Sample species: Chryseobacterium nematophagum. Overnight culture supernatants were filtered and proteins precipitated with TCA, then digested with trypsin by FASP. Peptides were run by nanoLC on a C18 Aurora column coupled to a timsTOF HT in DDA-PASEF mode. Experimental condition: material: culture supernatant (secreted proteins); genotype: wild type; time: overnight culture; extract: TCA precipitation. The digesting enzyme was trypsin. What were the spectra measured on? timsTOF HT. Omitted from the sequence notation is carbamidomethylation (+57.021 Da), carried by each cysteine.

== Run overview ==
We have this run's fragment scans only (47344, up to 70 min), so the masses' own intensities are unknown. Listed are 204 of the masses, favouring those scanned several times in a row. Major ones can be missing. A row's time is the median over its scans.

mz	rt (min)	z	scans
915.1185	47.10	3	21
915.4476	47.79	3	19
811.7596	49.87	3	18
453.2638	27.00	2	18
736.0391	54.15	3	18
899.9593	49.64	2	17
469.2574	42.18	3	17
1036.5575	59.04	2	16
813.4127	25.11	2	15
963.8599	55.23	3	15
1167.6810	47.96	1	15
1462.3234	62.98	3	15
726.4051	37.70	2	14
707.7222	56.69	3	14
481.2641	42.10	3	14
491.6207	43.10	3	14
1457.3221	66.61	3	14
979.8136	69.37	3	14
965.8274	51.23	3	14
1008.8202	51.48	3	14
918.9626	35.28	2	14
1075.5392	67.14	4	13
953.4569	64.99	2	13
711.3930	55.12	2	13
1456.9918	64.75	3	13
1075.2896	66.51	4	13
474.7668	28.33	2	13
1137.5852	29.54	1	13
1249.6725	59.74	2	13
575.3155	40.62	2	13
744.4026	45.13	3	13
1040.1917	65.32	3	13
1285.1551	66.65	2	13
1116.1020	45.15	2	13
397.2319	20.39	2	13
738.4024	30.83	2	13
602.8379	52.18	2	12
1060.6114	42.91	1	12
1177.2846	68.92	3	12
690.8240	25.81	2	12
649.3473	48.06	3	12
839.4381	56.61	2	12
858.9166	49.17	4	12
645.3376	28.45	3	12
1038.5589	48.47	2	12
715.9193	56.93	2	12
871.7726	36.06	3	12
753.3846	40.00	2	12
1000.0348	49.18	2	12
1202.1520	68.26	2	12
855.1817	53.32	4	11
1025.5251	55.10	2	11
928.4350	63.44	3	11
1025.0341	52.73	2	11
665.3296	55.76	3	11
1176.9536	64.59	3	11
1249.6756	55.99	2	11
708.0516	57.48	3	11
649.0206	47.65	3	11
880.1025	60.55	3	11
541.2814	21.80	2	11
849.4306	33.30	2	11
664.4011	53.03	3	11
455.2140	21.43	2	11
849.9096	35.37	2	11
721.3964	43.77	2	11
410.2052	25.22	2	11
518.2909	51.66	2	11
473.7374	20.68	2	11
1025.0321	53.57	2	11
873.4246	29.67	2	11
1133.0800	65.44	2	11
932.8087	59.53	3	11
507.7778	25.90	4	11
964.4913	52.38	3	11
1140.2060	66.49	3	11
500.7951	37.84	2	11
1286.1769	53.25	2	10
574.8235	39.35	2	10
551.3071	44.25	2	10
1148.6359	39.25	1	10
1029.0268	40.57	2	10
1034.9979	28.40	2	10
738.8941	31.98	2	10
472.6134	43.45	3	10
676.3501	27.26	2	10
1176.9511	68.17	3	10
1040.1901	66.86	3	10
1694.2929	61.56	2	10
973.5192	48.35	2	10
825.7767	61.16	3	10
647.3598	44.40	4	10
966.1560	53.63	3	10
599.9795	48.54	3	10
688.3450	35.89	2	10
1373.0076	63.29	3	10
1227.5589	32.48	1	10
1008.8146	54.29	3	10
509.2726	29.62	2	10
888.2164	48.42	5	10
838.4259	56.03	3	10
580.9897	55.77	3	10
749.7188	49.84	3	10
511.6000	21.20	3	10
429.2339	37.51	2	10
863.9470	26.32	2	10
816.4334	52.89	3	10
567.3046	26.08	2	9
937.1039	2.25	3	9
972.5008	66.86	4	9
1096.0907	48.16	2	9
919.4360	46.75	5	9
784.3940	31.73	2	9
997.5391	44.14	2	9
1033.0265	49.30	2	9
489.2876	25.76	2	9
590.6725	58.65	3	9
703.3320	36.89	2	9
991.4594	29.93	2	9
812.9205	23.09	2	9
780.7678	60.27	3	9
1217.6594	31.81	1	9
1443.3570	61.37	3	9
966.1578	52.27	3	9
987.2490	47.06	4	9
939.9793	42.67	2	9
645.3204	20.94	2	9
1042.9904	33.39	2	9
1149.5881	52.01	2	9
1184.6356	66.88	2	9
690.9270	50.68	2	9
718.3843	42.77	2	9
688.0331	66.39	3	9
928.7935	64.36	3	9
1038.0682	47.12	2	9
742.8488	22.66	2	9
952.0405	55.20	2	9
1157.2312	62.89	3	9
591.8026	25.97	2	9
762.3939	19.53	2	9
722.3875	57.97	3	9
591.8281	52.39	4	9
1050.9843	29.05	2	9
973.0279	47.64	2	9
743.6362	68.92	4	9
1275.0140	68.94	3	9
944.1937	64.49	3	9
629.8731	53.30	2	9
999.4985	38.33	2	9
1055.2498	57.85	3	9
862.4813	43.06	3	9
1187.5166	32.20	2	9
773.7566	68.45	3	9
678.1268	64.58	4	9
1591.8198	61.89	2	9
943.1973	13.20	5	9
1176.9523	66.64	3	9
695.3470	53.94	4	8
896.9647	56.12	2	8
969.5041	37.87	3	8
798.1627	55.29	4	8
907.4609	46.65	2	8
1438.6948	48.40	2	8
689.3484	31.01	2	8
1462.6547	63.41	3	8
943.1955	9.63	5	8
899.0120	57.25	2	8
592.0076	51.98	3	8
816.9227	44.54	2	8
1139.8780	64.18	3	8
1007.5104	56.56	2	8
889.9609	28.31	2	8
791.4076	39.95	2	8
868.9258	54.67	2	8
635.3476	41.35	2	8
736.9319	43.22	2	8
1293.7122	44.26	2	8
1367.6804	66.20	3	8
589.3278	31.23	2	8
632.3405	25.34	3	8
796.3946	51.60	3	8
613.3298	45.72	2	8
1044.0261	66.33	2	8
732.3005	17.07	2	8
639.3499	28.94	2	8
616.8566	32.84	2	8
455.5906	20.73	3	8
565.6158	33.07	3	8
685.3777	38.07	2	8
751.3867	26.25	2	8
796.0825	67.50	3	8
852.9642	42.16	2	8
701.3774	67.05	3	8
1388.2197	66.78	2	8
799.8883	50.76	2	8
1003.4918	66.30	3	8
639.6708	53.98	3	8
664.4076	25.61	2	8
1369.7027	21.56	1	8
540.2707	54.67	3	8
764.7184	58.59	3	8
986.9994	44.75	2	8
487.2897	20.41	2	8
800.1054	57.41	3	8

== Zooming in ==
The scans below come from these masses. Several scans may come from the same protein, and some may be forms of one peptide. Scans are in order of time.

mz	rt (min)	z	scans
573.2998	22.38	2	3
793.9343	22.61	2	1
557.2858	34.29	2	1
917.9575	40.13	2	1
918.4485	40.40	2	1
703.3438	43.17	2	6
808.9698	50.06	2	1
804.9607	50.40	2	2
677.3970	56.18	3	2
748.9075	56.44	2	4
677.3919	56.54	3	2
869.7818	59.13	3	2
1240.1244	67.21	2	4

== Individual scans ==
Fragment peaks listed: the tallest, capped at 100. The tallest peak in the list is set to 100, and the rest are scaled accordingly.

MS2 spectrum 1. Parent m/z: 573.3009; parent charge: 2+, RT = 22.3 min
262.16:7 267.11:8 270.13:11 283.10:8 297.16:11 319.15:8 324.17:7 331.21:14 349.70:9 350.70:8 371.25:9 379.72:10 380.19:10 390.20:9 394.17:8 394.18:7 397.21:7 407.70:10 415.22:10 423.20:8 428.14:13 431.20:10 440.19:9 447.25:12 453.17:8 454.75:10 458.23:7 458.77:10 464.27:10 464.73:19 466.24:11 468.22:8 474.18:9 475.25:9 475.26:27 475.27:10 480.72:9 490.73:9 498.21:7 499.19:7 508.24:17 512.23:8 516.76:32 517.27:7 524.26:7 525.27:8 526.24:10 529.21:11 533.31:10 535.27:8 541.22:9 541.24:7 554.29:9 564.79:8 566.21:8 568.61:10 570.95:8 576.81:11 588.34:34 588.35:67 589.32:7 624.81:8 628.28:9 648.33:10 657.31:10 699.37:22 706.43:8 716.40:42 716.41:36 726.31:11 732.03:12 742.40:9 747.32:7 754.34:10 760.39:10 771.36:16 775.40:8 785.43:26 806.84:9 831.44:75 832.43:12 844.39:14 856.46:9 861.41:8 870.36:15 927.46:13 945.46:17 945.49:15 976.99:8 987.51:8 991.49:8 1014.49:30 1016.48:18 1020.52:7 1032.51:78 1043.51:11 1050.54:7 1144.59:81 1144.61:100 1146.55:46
Ions assigned: 297.16: b3-H2O, 349.70: y6-H2O++, 407.70: y7-NH3++, 458.23: y4-NH3, 464.73: y8-NH3++, 475.26: y4, 508.24: y9-NH3++, 516.76: y9++, 564.79: p-NH3++, 588.35: y5, 699.37: y6-NH3, 716.40: y6, 831.44: y7, 927.46: y8-H2O, 945.49: y8, 1014.49: y9-H2O, 1032.51: y9
Peptide call: ISNN(deam)QINVSR (95%)
From: T9SS C-terminal target domain-containing protein (D1632_17435, A0A3M7L7U5)

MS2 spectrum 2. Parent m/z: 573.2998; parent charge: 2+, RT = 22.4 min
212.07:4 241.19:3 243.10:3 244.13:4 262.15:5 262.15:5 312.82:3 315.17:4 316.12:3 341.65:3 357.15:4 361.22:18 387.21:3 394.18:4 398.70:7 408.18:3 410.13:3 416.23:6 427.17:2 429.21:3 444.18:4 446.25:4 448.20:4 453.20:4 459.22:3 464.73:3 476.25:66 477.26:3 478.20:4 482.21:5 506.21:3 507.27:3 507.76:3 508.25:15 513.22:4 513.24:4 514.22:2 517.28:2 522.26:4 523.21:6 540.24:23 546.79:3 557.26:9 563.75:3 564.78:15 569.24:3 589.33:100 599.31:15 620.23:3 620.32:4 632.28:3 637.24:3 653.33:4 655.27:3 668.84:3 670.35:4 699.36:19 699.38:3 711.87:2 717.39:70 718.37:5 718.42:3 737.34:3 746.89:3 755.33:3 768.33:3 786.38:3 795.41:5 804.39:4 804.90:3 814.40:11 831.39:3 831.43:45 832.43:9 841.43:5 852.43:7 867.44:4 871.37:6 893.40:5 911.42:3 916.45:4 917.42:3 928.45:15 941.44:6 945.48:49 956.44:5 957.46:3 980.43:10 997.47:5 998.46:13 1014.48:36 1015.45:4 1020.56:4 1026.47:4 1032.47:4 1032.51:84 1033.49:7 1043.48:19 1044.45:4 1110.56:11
Ions assigned: 262.15: y2, 315.17: b3, 357.15: NNQ internal, 361.22: y3, 429.21: b4, 459.22: y4-NH3, 464.73: y8-NH3++, 476.25: y4, 507.76: y9-H2O++, 508.25: y9-NH3++, 540.24: b5-NH3, 557.26: b5, 564.78: p-NH3++, 589.33: y5, 653.33: b6-NH3, 670.35: b6, 699.38: y6-H2O, 717.39: y6, 814.40: y7-NH3, 831.43: y7, 928.45: y8-NH3, 945.48: y8, 1032.51: y9
Peptide call: ISNNQIDVSR (99%)
From: T9SS C-terminal target domain-containing protein (D1632_17435, A0A3M7L7U5) (or a close relative)

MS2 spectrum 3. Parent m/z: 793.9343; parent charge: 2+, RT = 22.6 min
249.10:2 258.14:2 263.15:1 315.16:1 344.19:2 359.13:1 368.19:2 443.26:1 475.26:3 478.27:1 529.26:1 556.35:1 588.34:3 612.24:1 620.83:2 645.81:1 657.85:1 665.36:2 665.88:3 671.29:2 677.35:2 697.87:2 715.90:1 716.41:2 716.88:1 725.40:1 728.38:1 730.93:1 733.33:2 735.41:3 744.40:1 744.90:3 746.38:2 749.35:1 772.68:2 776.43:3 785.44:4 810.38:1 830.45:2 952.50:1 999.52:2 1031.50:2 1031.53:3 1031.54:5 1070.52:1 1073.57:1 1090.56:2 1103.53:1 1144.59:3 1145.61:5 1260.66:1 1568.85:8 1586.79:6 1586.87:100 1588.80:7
Against scan 1, this peptide measures about 441.27 Da heavier. Shared peaks include that scan's y4, y5 and y6.
Ions assigned: 258.14: b3, 315.16: b4, 344.19: y3-NH3, 443.26: b5, 475.26: y4, 556.35: b6, 588.34: y5, 665.36: y12++, 697.87: b14-H2O++, 715.90: y13++, 716.41: y6, 735.41: y14-H2O++, 744.40: y14++, 830.45: y7, 999.52: b10, 1031.53: y9, 1144.59: y10, 1586.87: p
Peptide call: VGTGKISNNQINVSR (99%)
From: T9SS C-terminal target domain-containing protein (D1632_17435, A0A3M7L7U5)

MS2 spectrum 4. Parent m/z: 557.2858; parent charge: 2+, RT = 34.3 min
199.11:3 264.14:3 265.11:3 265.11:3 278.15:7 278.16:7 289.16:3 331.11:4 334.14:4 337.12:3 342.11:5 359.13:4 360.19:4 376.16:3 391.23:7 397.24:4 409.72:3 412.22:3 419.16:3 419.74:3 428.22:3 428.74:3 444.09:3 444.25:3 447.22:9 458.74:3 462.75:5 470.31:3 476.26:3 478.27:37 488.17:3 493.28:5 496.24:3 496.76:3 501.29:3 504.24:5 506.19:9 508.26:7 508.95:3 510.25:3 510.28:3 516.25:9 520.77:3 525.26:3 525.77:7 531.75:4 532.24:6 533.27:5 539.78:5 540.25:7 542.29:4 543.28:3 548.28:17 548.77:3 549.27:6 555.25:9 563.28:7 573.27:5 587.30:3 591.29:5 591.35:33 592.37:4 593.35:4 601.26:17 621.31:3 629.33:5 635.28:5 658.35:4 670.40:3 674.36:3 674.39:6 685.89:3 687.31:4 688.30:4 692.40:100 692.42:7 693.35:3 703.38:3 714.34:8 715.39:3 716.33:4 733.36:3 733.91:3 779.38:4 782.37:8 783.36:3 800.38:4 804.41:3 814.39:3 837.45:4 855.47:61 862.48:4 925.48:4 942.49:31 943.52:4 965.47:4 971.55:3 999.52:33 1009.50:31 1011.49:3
Ions assigned: 278.15: y2, 391.23: y3, 462.75: y8-H2O++, 478.27: y4, 506.19: b5-NH3, 548.28: p-H2O++, 548.77: p-NH3++, 591.35: y5, 674.39: y6-H2O, 692.40: y6, 837.45: y7-H2O, 855.47: y7, 925.48: y8-NH3, 942.49: y8, 999.52: y9
Peptide call: NGSYTLSIMK (99%)
From: T9SS C-terminal target domain-containing protein (D1632_17435, A0A3M7L7U5)

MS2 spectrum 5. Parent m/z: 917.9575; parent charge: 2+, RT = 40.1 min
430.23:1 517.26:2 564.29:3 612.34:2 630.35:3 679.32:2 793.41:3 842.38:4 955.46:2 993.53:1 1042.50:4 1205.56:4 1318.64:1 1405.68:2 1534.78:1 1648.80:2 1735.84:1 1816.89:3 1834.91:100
Ions assigned: 430.23: b4, 517.26: b5, 564.29: y5, 612.34: b6-H2O, 630.35: b6, 679.32: y6, 793.41: b7, 842.38: y7, 955.46: y8, 993.53: b9, 1042.50: y9, 1205.56: y10, 1318.64: y11, 1405.68: y12, 1648.80: y14, 1735.84: y15, 1834.91: p
Peptide call: VSDKSIYSIYDFGGQR (99%)
From: T9SS C-terminal target domain-containing protein (D1632_17435, A0A3M7L7U5)

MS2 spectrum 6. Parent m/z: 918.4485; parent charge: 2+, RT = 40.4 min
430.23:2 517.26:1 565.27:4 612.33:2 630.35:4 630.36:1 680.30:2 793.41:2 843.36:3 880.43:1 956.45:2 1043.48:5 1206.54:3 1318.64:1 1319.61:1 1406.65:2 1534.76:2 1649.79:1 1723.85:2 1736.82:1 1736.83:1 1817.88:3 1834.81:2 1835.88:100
Compared with scan 5, the neutral mass is about 0.98 Da heavier. Recurring here: scan 5's b4, b5, b6 and b7. Moved by the same mass: scan 5's y5 to 565.27, y6 to 680.30, y7 to 843.36, y8 to 956.45, y9 to 1043.48.
Ions assigned: 430.23: b4, 517.26: b5, 565.27: y5, 612.33: b6-H2O, 630.35: b6, 680.30: y6, 793.41: b7, 843.36: y7, 880.43: b8, 956.45: y8, 1043.48: y9, 1206.54: y10, 1319.61: y11, 1406.65: y12, 1534.76: y13, 1649.79: y14, 1736.82: y15, 1835.88: p
Peptide call: VSDKSIYSIYDFGGQ(deam)R (95%)
From: T9SS C-terminal target domain-containing protein (D1632_17435, A0A3M7L7U5)

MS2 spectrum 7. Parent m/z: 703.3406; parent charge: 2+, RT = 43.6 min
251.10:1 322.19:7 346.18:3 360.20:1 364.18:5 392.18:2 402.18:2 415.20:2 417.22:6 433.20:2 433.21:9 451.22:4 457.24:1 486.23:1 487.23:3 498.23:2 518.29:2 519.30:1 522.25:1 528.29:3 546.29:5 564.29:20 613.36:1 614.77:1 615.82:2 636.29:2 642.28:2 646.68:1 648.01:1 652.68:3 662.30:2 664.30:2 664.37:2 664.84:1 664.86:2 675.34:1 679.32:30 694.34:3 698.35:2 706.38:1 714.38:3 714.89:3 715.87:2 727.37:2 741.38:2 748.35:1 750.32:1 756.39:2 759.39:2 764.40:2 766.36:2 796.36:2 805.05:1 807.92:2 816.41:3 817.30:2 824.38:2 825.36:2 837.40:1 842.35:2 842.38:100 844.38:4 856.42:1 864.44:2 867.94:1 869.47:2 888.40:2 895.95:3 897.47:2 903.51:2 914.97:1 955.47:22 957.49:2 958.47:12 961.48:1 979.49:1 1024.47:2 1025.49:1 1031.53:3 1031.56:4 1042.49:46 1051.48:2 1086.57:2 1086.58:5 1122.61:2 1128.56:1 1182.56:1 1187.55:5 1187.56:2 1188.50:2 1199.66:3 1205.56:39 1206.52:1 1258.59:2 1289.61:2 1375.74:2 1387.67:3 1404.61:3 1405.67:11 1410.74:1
Compared with scan 5, the neutral mass is about 429.23 Da lighter. The peaks in common include scan 5's y6, y8, y9 and y10. Moved by the same mass: scan 5's b7 to 364.18 (b3 here), b9 to 564.29 (b5 here).
Ions assigned: 251.10: YS internal, 346.18: b3-H2O, 360.20: y3, 364.18: b3, 392.18: IYD internal, 417.22: y4, 433.21: b4-H2O, 451.22: b4, 546.29: b5-H2O, 564.29: b5, 679.32: y6, 694.34: p-H2O++, 727.37: b6, 824.38: b7-H2O, 825.36: y7-NH3, 842.38: b7, 955.47: y8, 1024.47: y9-H2O, 1042.49: y9, 1187.55: y10-H2O, 1205.56: y10, 1405.67: p
Peptide call: SIYSIYDFGGQR (99%)
From: T9SS C-terminal target domain-containing protein (D1632_17435, A0A3M7L7U5)

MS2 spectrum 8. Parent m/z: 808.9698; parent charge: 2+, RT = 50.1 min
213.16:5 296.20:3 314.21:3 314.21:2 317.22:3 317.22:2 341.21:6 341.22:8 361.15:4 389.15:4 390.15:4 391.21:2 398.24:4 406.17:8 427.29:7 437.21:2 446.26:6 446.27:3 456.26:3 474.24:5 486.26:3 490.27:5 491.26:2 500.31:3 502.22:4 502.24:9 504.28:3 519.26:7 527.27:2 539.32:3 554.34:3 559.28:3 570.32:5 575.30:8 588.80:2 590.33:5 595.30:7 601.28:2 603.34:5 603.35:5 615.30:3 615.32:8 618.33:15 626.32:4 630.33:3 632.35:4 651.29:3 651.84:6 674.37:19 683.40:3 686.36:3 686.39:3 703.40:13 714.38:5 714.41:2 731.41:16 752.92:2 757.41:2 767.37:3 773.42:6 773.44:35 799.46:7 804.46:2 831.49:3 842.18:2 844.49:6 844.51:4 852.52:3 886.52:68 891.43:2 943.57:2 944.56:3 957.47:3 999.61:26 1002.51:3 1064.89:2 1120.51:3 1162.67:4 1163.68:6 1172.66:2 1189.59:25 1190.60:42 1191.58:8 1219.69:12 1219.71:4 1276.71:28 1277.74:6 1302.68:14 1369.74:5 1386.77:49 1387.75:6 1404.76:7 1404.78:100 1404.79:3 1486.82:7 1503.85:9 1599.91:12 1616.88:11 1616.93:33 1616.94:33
Ions assigned: 213.16: b2, 317.22: y3, 341.22: b3, 398.24: b4, 406.17: QGGY internal, 446.26: y4, 500.31: y9++, 575.30: y5, 590.33: a6, 618.33: b6, 674.37: y6, 714.38: b7-NH3, 731.41: b7, 773.44: y7, 844.49: b8, 886.52: y8, 999.61: y9, 1162.67: y10, 1219.69: y11, 1276.71: y12, 1386.77: y13-H2O, 1387.75: y13-NH3, 1404.78: y13, 1486.82: y14-NH3, 1503.85: y14, 1616.93: p
Peptide call: LVQGGYIIVVEEIGK (99%)
From: T9SS C-terminal target domain-containing protein (D1632_17435, A0A3M7L7U5)

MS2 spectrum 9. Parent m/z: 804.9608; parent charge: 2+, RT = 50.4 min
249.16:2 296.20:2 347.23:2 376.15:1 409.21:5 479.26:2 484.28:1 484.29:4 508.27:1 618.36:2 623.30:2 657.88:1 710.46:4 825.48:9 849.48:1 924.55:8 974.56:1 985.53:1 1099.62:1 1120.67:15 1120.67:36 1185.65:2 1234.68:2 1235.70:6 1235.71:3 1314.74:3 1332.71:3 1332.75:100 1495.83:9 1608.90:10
Ions assigned: 249.16: a2, 347.23: y3, 376.15: YPN(deam) internal, 409.21: PN(deam)PV internal, 479.26: DILH internal, 484.29: y4, 623.30: PN(deam)PVVD internal, 657.88: y12-H2O++, 710.46: y6, 825.48: y7, 924.55: y8, 1120.67: y10, 1235.70: y11, 1314.74: y12-H2O, 1332.75: y12, 1495.83: y13, 1608.90: p
Peptide call: LYPN(deam)PVVDILHISK (99%)
From: T9SS C-terminal target domain-containing protein (D1632_17435, A0A3M7L7U5)

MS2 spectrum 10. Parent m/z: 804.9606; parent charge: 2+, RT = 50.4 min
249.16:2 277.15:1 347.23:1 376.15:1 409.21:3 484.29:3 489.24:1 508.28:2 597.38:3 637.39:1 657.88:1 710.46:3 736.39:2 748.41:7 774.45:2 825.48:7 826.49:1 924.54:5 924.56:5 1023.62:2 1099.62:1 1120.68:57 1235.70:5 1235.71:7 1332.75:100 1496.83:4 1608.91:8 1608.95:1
The same precursor as scan 9 and at about the same time. Shared peaks include scan 9's y3, y4, y6, y7, y8, y10, y11 and y12.
Ions assigned: 249.16: a2, 277.15: b2, 347.23: y3, 376.15: YPN(deam) internal, 409.21: PN(deam)PV internal, 484.29: y4, 489.24: b4, 597.38: y5, 637.39: PVVDIL internal, 657.88: y12-H2O++, 710.46: y6, 748.41: y13++, 825.48: y7, 924.56: y8, 1023.62: y9, 1120.68: y10, 1235.70: y11, 1332.75: y12, 1608.91: p
Peptide call: LYPN(deam)PVVDILHISK (99%)
From: T9SS C-terminal target domain-containing protein (D1632_17435, A0A3M7L7U5)

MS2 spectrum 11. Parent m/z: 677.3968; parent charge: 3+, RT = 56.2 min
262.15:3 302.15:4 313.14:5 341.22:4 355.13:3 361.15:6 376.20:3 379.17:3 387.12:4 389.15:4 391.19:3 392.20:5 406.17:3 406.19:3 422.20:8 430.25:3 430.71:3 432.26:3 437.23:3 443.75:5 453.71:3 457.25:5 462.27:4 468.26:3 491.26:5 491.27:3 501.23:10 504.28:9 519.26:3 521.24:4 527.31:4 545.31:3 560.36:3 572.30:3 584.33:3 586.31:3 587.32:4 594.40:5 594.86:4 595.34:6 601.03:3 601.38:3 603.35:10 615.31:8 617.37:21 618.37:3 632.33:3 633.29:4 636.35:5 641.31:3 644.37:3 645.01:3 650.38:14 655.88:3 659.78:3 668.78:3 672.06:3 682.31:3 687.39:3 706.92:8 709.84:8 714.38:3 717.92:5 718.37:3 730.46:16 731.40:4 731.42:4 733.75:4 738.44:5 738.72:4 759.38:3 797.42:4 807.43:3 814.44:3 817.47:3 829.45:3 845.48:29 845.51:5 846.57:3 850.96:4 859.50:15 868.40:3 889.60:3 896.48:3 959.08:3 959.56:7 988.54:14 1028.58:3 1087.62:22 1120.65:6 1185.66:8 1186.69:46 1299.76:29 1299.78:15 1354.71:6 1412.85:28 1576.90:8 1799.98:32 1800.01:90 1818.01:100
Against scan 8, the neutral mass is about 413.24 Da heavier. Shared peaks include scan 8's b3 and b7. Moved by the same mass: that scan's y3 to 730.46 (y7 here), y4 to 859.50 (y8 here), y5 to 988.54 (y9 here), y6 to 1087.62 (y10 here), y7 to 1186.69 (y11 here).
Ions assigned: 262.15: y2, 341.22: b3, 430.25: y8++, 432.26: y4, 560.36: y5, 617.37: y6, 650.38: y12++, 706.92: y13++, 714.38: b7-NH3, 730.46: y7, 731.40: b7, 845.48: y16++, 859.50: y8, 988.54: y9, 1087.62: y10, 1186.69: y11, 1299.76: y12, 1412.85: y13, 1800.01: y17-H2O, 1818.01: y17
Peptide call: LVQGGYIIVVEEIGKGISR (99%)
From: T9SS C-terminal target domain-containing protein (D1632_17435, A0A3M7L7U5)

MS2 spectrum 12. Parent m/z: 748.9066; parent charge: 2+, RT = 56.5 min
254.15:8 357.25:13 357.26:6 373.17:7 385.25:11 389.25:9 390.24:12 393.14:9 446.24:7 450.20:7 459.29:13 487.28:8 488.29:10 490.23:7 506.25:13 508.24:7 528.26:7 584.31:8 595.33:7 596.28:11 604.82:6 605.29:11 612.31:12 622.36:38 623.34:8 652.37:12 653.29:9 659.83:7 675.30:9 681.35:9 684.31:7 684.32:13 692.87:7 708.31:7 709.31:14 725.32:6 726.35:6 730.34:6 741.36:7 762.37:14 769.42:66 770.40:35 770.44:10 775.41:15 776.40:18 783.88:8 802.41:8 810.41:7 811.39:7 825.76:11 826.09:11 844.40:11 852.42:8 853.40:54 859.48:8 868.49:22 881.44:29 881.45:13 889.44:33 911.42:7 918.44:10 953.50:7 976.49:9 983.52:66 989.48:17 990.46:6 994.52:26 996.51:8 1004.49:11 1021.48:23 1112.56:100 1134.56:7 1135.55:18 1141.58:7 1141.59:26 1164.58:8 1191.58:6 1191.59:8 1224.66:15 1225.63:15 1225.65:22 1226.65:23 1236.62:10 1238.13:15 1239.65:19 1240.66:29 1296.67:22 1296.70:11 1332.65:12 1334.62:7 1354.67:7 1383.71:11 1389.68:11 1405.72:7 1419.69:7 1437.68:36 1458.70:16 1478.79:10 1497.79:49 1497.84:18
Ions assigned: 254.15: b3-H2O, 357.25: a4, 385.25: b4, 459.29: y4, 604.82: y10-NH3++, 622.36: y5, 769.42: y6, 868.49: y7, 983.52: y8, 1021.48: b9-NH3, 1112.56: y9, 1225.65: y10, 1226.65: y10 13C, 1296.70: y11, 1383.71: y12
Peptide call: ISAIEN(deam)VFYAIQK (99%)
From: T9SS C-terminal target domain-containing protein (D1632_17435, A0A3M7L7U5)

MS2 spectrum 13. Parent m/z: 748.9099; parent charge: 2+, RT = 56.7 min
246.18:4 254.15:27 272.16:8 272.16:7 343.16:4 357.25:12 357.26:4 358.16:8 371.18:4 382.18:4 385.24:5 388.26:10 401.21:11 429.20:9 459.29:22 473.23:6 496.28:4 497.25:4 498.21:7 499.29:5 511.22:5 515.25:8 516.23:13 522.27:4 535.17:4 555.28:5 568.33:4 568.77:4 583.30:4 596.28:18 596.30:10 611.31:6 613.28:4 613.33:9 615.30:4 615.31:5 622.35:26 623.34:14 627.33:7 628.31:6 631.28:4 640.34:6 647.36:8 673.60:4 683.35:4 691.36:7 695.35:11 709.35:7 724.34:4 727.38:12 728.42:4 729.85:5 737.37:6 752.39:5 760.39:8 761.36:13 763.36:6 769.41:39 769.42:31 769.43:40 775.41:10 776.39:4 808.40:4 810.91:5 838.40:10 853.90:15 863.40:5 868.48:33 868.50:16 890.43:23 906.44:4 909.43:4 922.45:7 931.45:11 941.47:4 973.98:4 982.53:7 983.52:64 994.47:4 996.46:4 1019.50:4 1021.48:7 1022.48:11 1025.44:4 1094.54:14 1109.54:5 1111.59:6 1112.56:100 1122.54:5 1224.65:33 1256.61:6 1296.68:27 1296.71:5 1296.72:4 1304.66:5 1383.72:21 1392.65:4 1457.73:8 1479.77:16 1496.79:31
Same precursor as scan 12 and at about the same time. Recurring here: scan 12's y4, y5, y6, y7, y8, y9, y11 and y12.
Ions assigned: 254.15: b3-H2O, 272.16: b3, 357.25: a4, 358.16: IEN(deam) internal, 385.24: b4, 388.26: y3, 401.21: SAIE internal, 429.20: AIEN(deam) internal, 459.29: y4, 496.28: b5-H2O, 611.31: b6-H2O, 613.33: y10++, 622.35: y5, 683.35: y12-H2O++, 752.39: y6-NH3, 769.42: y6, 868.50: y7, 983.52: y8, 1021.48: b9-NH3, 1094.54: y9-H2O, 1109.54: b10, 1112.56: y9, 1296.68: y11, 1383.72: y12, 1496.79: p
Peptide call: ISAIEN(deam)VFYAIQK (99%)
From: T9SS C-terminal target domain-containing protein (D1632_17435, A0A3M7L7U5)

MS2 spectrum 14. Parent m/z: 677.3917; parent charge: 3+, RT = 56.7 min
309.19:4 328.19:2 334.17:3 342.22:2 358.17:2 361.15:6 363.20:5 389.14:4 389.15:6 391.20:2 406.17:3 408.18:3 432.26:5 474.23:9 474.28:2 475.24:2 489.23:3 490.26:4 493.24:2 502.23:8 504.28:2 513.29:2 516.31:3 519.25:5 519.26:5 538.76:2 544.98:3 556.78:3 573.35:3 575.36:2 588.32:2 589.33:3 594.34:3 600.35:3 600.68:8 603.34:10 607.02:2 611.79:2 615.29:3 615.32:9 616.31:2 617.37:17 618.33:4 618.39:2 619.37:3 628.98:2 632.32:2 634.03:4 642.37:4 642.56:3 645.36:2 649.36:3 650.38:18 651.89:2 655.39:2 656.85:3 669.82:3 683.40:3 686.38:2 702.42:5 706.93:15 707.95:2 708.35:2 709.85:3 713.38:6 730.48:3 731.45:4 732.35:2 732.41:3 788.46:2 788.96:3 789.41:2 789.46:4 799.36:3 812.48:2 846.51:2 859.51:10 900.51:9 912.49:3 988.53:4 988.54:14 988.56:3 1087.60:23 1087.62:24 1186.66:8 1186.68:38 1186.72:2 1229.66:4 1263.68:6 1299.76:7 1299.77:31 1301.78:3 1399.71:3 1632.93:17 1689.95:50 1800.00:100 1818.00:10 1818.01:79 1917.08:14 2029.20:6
The same precursor as scan 11. The peaks in common include scan 11's y8, y9, y10, y11, y12, y12++, y13++ and y17.
Ions assigned: 309.19: y6++, 328.19: VVE internal, 334.17: GYI internal, 391.20: GGYI internal, 406.17: QGGY internal, 432.26: y4, 600.35: y6-NH3, 617.37: y6, 618.33: b6, 650.38: y12++, 706.93: y13++, 788.46: y14++, 788.96: y14++ 13C, 859.51: y8, 900.51: y17-H2O++, 988.54: y9, 1087.60: y10, 1186.68: y11, 1299.76: y12, 1632.93: y15, 1689.95: y16, 1800.00: y17-H2O, 1818.01: y17, 1917.08: y18
Peptide call: LVQGGYIIVVEEIGKGISR (99%)
From: T9SS C-terminal target domain-containing protein (D1632_17435, A0A3M7L7U5)

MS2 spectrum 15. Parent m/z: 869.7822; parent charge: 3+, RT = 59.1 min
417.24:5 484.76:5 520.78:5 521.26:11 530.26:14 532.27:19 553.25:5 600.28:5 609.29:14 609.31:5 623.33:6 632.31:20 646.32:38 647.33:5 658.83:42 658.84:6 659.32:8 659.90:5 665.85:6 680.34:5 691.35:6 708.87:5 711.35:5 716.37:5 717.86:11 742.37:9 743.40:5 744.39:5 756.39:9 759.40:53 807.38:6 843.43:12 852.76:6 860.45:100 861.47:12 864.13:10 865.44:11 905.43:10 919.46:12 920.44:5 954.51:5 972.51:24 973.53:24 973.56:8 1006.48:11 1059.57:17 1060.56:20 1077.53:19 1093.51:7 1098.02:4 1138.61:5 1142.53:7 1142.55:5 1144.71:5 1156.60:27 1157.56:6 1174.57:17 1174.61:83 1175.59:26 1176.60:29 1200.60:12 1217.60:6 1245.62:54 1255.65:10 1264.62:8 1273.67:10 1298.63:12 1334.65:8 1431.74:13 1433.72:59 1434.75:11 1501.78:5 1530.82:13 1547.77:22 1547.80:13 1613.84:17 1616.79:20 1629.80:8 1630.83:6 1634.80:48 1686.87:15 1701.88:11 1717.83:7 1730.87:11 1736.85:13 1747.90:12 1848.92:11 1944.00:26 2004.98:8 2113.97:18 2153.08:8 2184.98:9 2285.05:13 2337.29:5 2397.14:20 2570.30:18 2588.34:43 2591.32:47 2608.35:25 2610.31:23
Ions assigned: 417.24: y3, 530.26: b10-H2O++, 532.27: y4, 632.31: b12++, 646.32: y5, 658.83: b13-H2O++, 659.32: b13-NH3++, 708.87: b14-NH3++, 716.37: y13++, 742.37: y6-NH3, 759.40: y6, 843.43: y7-NH3, 860.45: y7, 865.44: b17-H2O++, 919.46: b8, 972.51: b19-H2O++, 973.53: y8, 1006.48: b9, 1060.56: y9, 1077.53: b10, 1156.60: y10-H2O, 1157.56: y10-NH3, 1174.61: y10, 1176.60: b11, 1245.62: b12-H2O, 1255.65: y11-H2O, 1273.67: y11, 1334.65: b13, 1431.74: y13, 1433.72: b14, 1530.82: y14, 1547.77: b15, 1616.79: b16-H2O, 1634.80: b16, 1730.87: b17-NH3, 1747.90: b17, 1848.92: b18, 1944.00: b19-H2O
Peptide call: KSSDTTWLSAVSAVNSLTLNDLER (99%)
From: T9SS C-terminal target domain-containing protein (D1632_17435, A0A3M7L7U5)

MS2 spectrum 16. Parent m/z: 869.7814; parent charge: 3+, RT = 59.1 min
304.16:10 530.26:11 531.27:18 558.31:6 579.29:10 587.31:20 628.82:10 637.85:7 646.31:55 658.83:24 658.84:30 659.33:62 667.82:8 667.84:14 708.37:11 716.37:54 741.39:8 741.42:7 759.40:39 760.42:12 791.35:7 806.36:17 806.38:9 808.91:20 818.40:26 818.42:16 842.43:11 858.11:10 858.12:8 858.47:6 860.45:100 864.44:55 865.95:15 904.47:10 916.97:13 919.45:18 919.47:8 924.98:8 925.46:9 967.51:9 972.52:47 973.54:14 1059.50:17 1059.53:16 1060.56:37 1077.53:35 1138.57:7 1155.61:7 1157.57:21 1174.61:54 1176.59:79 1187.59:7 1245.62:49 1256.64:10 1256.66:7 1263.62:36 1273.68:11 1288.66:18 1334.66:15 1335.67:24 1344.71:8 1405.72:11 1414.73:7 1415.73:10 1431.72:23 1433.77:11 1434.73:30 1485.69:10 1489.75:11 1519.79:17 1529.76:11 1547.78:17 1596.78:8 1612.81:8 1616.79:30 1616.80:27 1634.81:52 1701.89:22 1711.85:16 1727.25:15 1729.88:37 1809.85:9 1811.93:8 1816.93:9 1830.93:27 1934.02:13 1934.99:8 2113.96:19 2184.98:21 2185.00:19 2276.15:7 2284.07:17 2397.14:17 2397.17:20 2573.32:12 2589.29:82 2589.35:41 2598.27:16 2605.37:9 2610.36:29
The same precursor as scan 15 and at about the same time. Shared peaks include scan 15's y6, y7, y8, y9, y10, y11, y13 and y13++.
Ions assigned: 304.16: y2, 530.26: b10-H2O++, 579.29: y10-NH3++, 628.82: y11-NH3++, 646.31: y5, 658.83: b13-H2O++, 667.82: b13++, 708.37: b14-H2O++, 716.37: y13++, 741.39: y6-H2O, 759.40: y6, 806.36: b7, 808.91: b16-H2O++, 842.43: y7-H2O, 860.45: y7, 865.95: b17-NH3++, 919.45: b8, 924.98: b18++, 972.52: b19-H2O++, 973.54: y8, 1059.50: b10-H2O, 1060.56: y9, 1077.53: b10, 1157.57: y10-NH3, 1174.61: y10, 1176.59: b11, 1187.59: y22-H2O++, 1245.62: b12-H2O, 1256.64: y11-NH3, 1263.62: b12, 1273.68: y11, 1334.66: b13, 1335.67: b13 13C, 1344.71: y12, 1414.73: y13-NH3, 1415.73: b14-H2O, 1431.72: y13, 1529.76: b15-H2O, 1547.78: b15, 1616.79: b16-H2O, 1634.81: b16, 1729.88: b17-H2O, 1830.93: b18-H2O
Peptide call: KSSDTTWLSAVSAVNSLTLNDLER (99%)
From: T9SS C-terminal target domain-containing protein (D1632_17435, A0A3M7L7U5)

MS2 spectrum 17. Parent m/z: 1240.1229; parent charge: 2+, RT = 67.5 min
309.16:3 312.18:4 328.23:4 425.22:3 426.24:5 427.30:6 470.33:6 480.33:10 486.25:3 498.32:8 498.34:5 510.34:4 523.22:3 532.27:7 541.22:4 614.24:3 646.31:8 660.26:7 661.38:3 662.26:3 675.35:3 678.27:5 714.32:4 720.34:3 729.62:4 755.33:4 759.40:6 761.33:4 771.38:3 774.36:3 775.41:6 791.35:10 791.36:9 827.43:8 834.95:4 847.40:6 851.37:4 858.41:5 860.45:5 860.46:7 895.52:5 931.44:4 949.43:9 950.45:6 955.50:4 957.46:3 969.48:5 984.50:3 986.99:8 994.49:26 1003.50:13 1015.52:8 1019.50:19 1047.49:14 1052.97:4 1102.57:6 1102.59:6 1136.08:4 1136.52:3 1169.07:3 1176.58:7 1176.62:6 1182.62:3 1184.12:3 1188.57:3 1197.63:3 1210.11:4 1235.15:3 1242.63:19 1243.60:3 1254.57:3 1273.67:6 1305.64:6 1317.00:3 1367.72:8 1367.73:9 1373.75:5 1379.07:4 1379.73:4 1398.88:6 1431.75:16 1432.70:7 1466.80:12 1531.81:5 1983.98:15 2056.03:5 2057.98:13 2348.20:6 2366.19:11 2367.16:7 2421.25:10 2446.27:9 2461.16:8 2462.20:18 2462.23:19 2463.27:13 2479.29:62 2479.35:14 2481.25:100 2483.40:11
Compared with scan 16, the neutral mass is about 128.09 Da lighter. Shared peaks include that scan's y5, y6, y7, y11 and y13. Moved by the same mass: that scan's b7 to 678.27 (b6 here), b8 to 791.36 (b7 here), b10 to 949.43 (b9 here).
Ions assigned: 532.27: y4, 646.31: y5, 660.26: b6-H2O, 678.27: b6, 759.40: y6, 791.36: b7, 860.45: y7, 949.43: b9, 1188.57: b12-H2O, 1273.67: y11, 1305.64: b13, 1431.75: y13
Peptide call: SSDTTWLSAVSAVNSLTLNDLER (90%)
From: T9SS C-terminal target domain-containing protein (D1632_17435, A0A3M7L7U5)

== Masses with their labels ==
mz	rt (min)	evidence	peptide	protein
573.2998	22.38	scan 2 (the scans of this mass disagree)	ISNNQIDVSR	T9SS C-terminal target domain-containing protein (A0A3M7L7U5) (or a close relative)
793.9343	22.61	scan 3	VGTGKISNNQINVSR	T9SS C-terminal target domain-containing protein (A0A3M7L7U5)
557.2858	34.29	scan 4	NGSYTLSIMK	T9SS C-terminal target domain-containing protein (A0A3M7L7U5)
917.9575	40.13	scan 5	VSDKSIYSIYDFGGQR	T9SS C-terminal target domain-containing protein (A0A3M7L7U5)
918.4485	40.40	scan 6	VSDKSIYSIYDFGGQ(deam)R	T9SS C-terminal target domain-containing protein (A0A3M7L7U5)
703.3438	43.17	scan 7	SIYSIYDFGGQR	T9SS C-terminal target domain-containing protein (A0A3M7L7U5)
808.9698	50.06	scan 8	LVQGGYIIVVEEIGK	T9SS C-terminal target domain-containing protein (A0A3M7L7U5)
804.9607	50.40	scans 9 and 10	LYPN(deam)PVVDILHISK	T9SS C-terminal target domain-containing protein (A0A3M7L7U5)
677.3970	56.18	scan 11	LVQGGYIIVVEEIGKGISR	T9SS C-terminal target domain-containing protein (A0A3M7L7U5)
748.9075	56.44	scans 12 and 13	ISAIEN(deam)VFYAIQK	T9SS C-terminal target domain-containing protein (A0A3M7L7U5)
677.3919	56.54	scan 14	LVQGGYIIVVEEIGKGISR	T9SS C-terminal target domain-containing protein (A0A3M7L7U5)
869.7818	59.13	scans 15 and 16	KSSDTTWLSAVSAVNSLTLNDLER	T9SS C-terminal target domain-containing protein (A0A3M7L7U5)
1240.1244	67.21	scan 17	SSDTTWLSAVSAVNSLTLNDLER	T9SS C-terminal target domain-containing protein (A0A3M7L7U5)

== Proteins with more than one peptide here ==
- Scans 1, 2, 3, 4, 5, 6, 7, 8, 9, 10, 11, 12, 13, 14, 15, 16 and 17: 12 peptides of T9SS C-terminal target domain-containing protein (D1632_17435, A0A3M7L7U5). These scans cover residues 621-633, 677-700, 776-785 and 896-959 of its 965 residues. 1 of the peptides could also come from a close relative.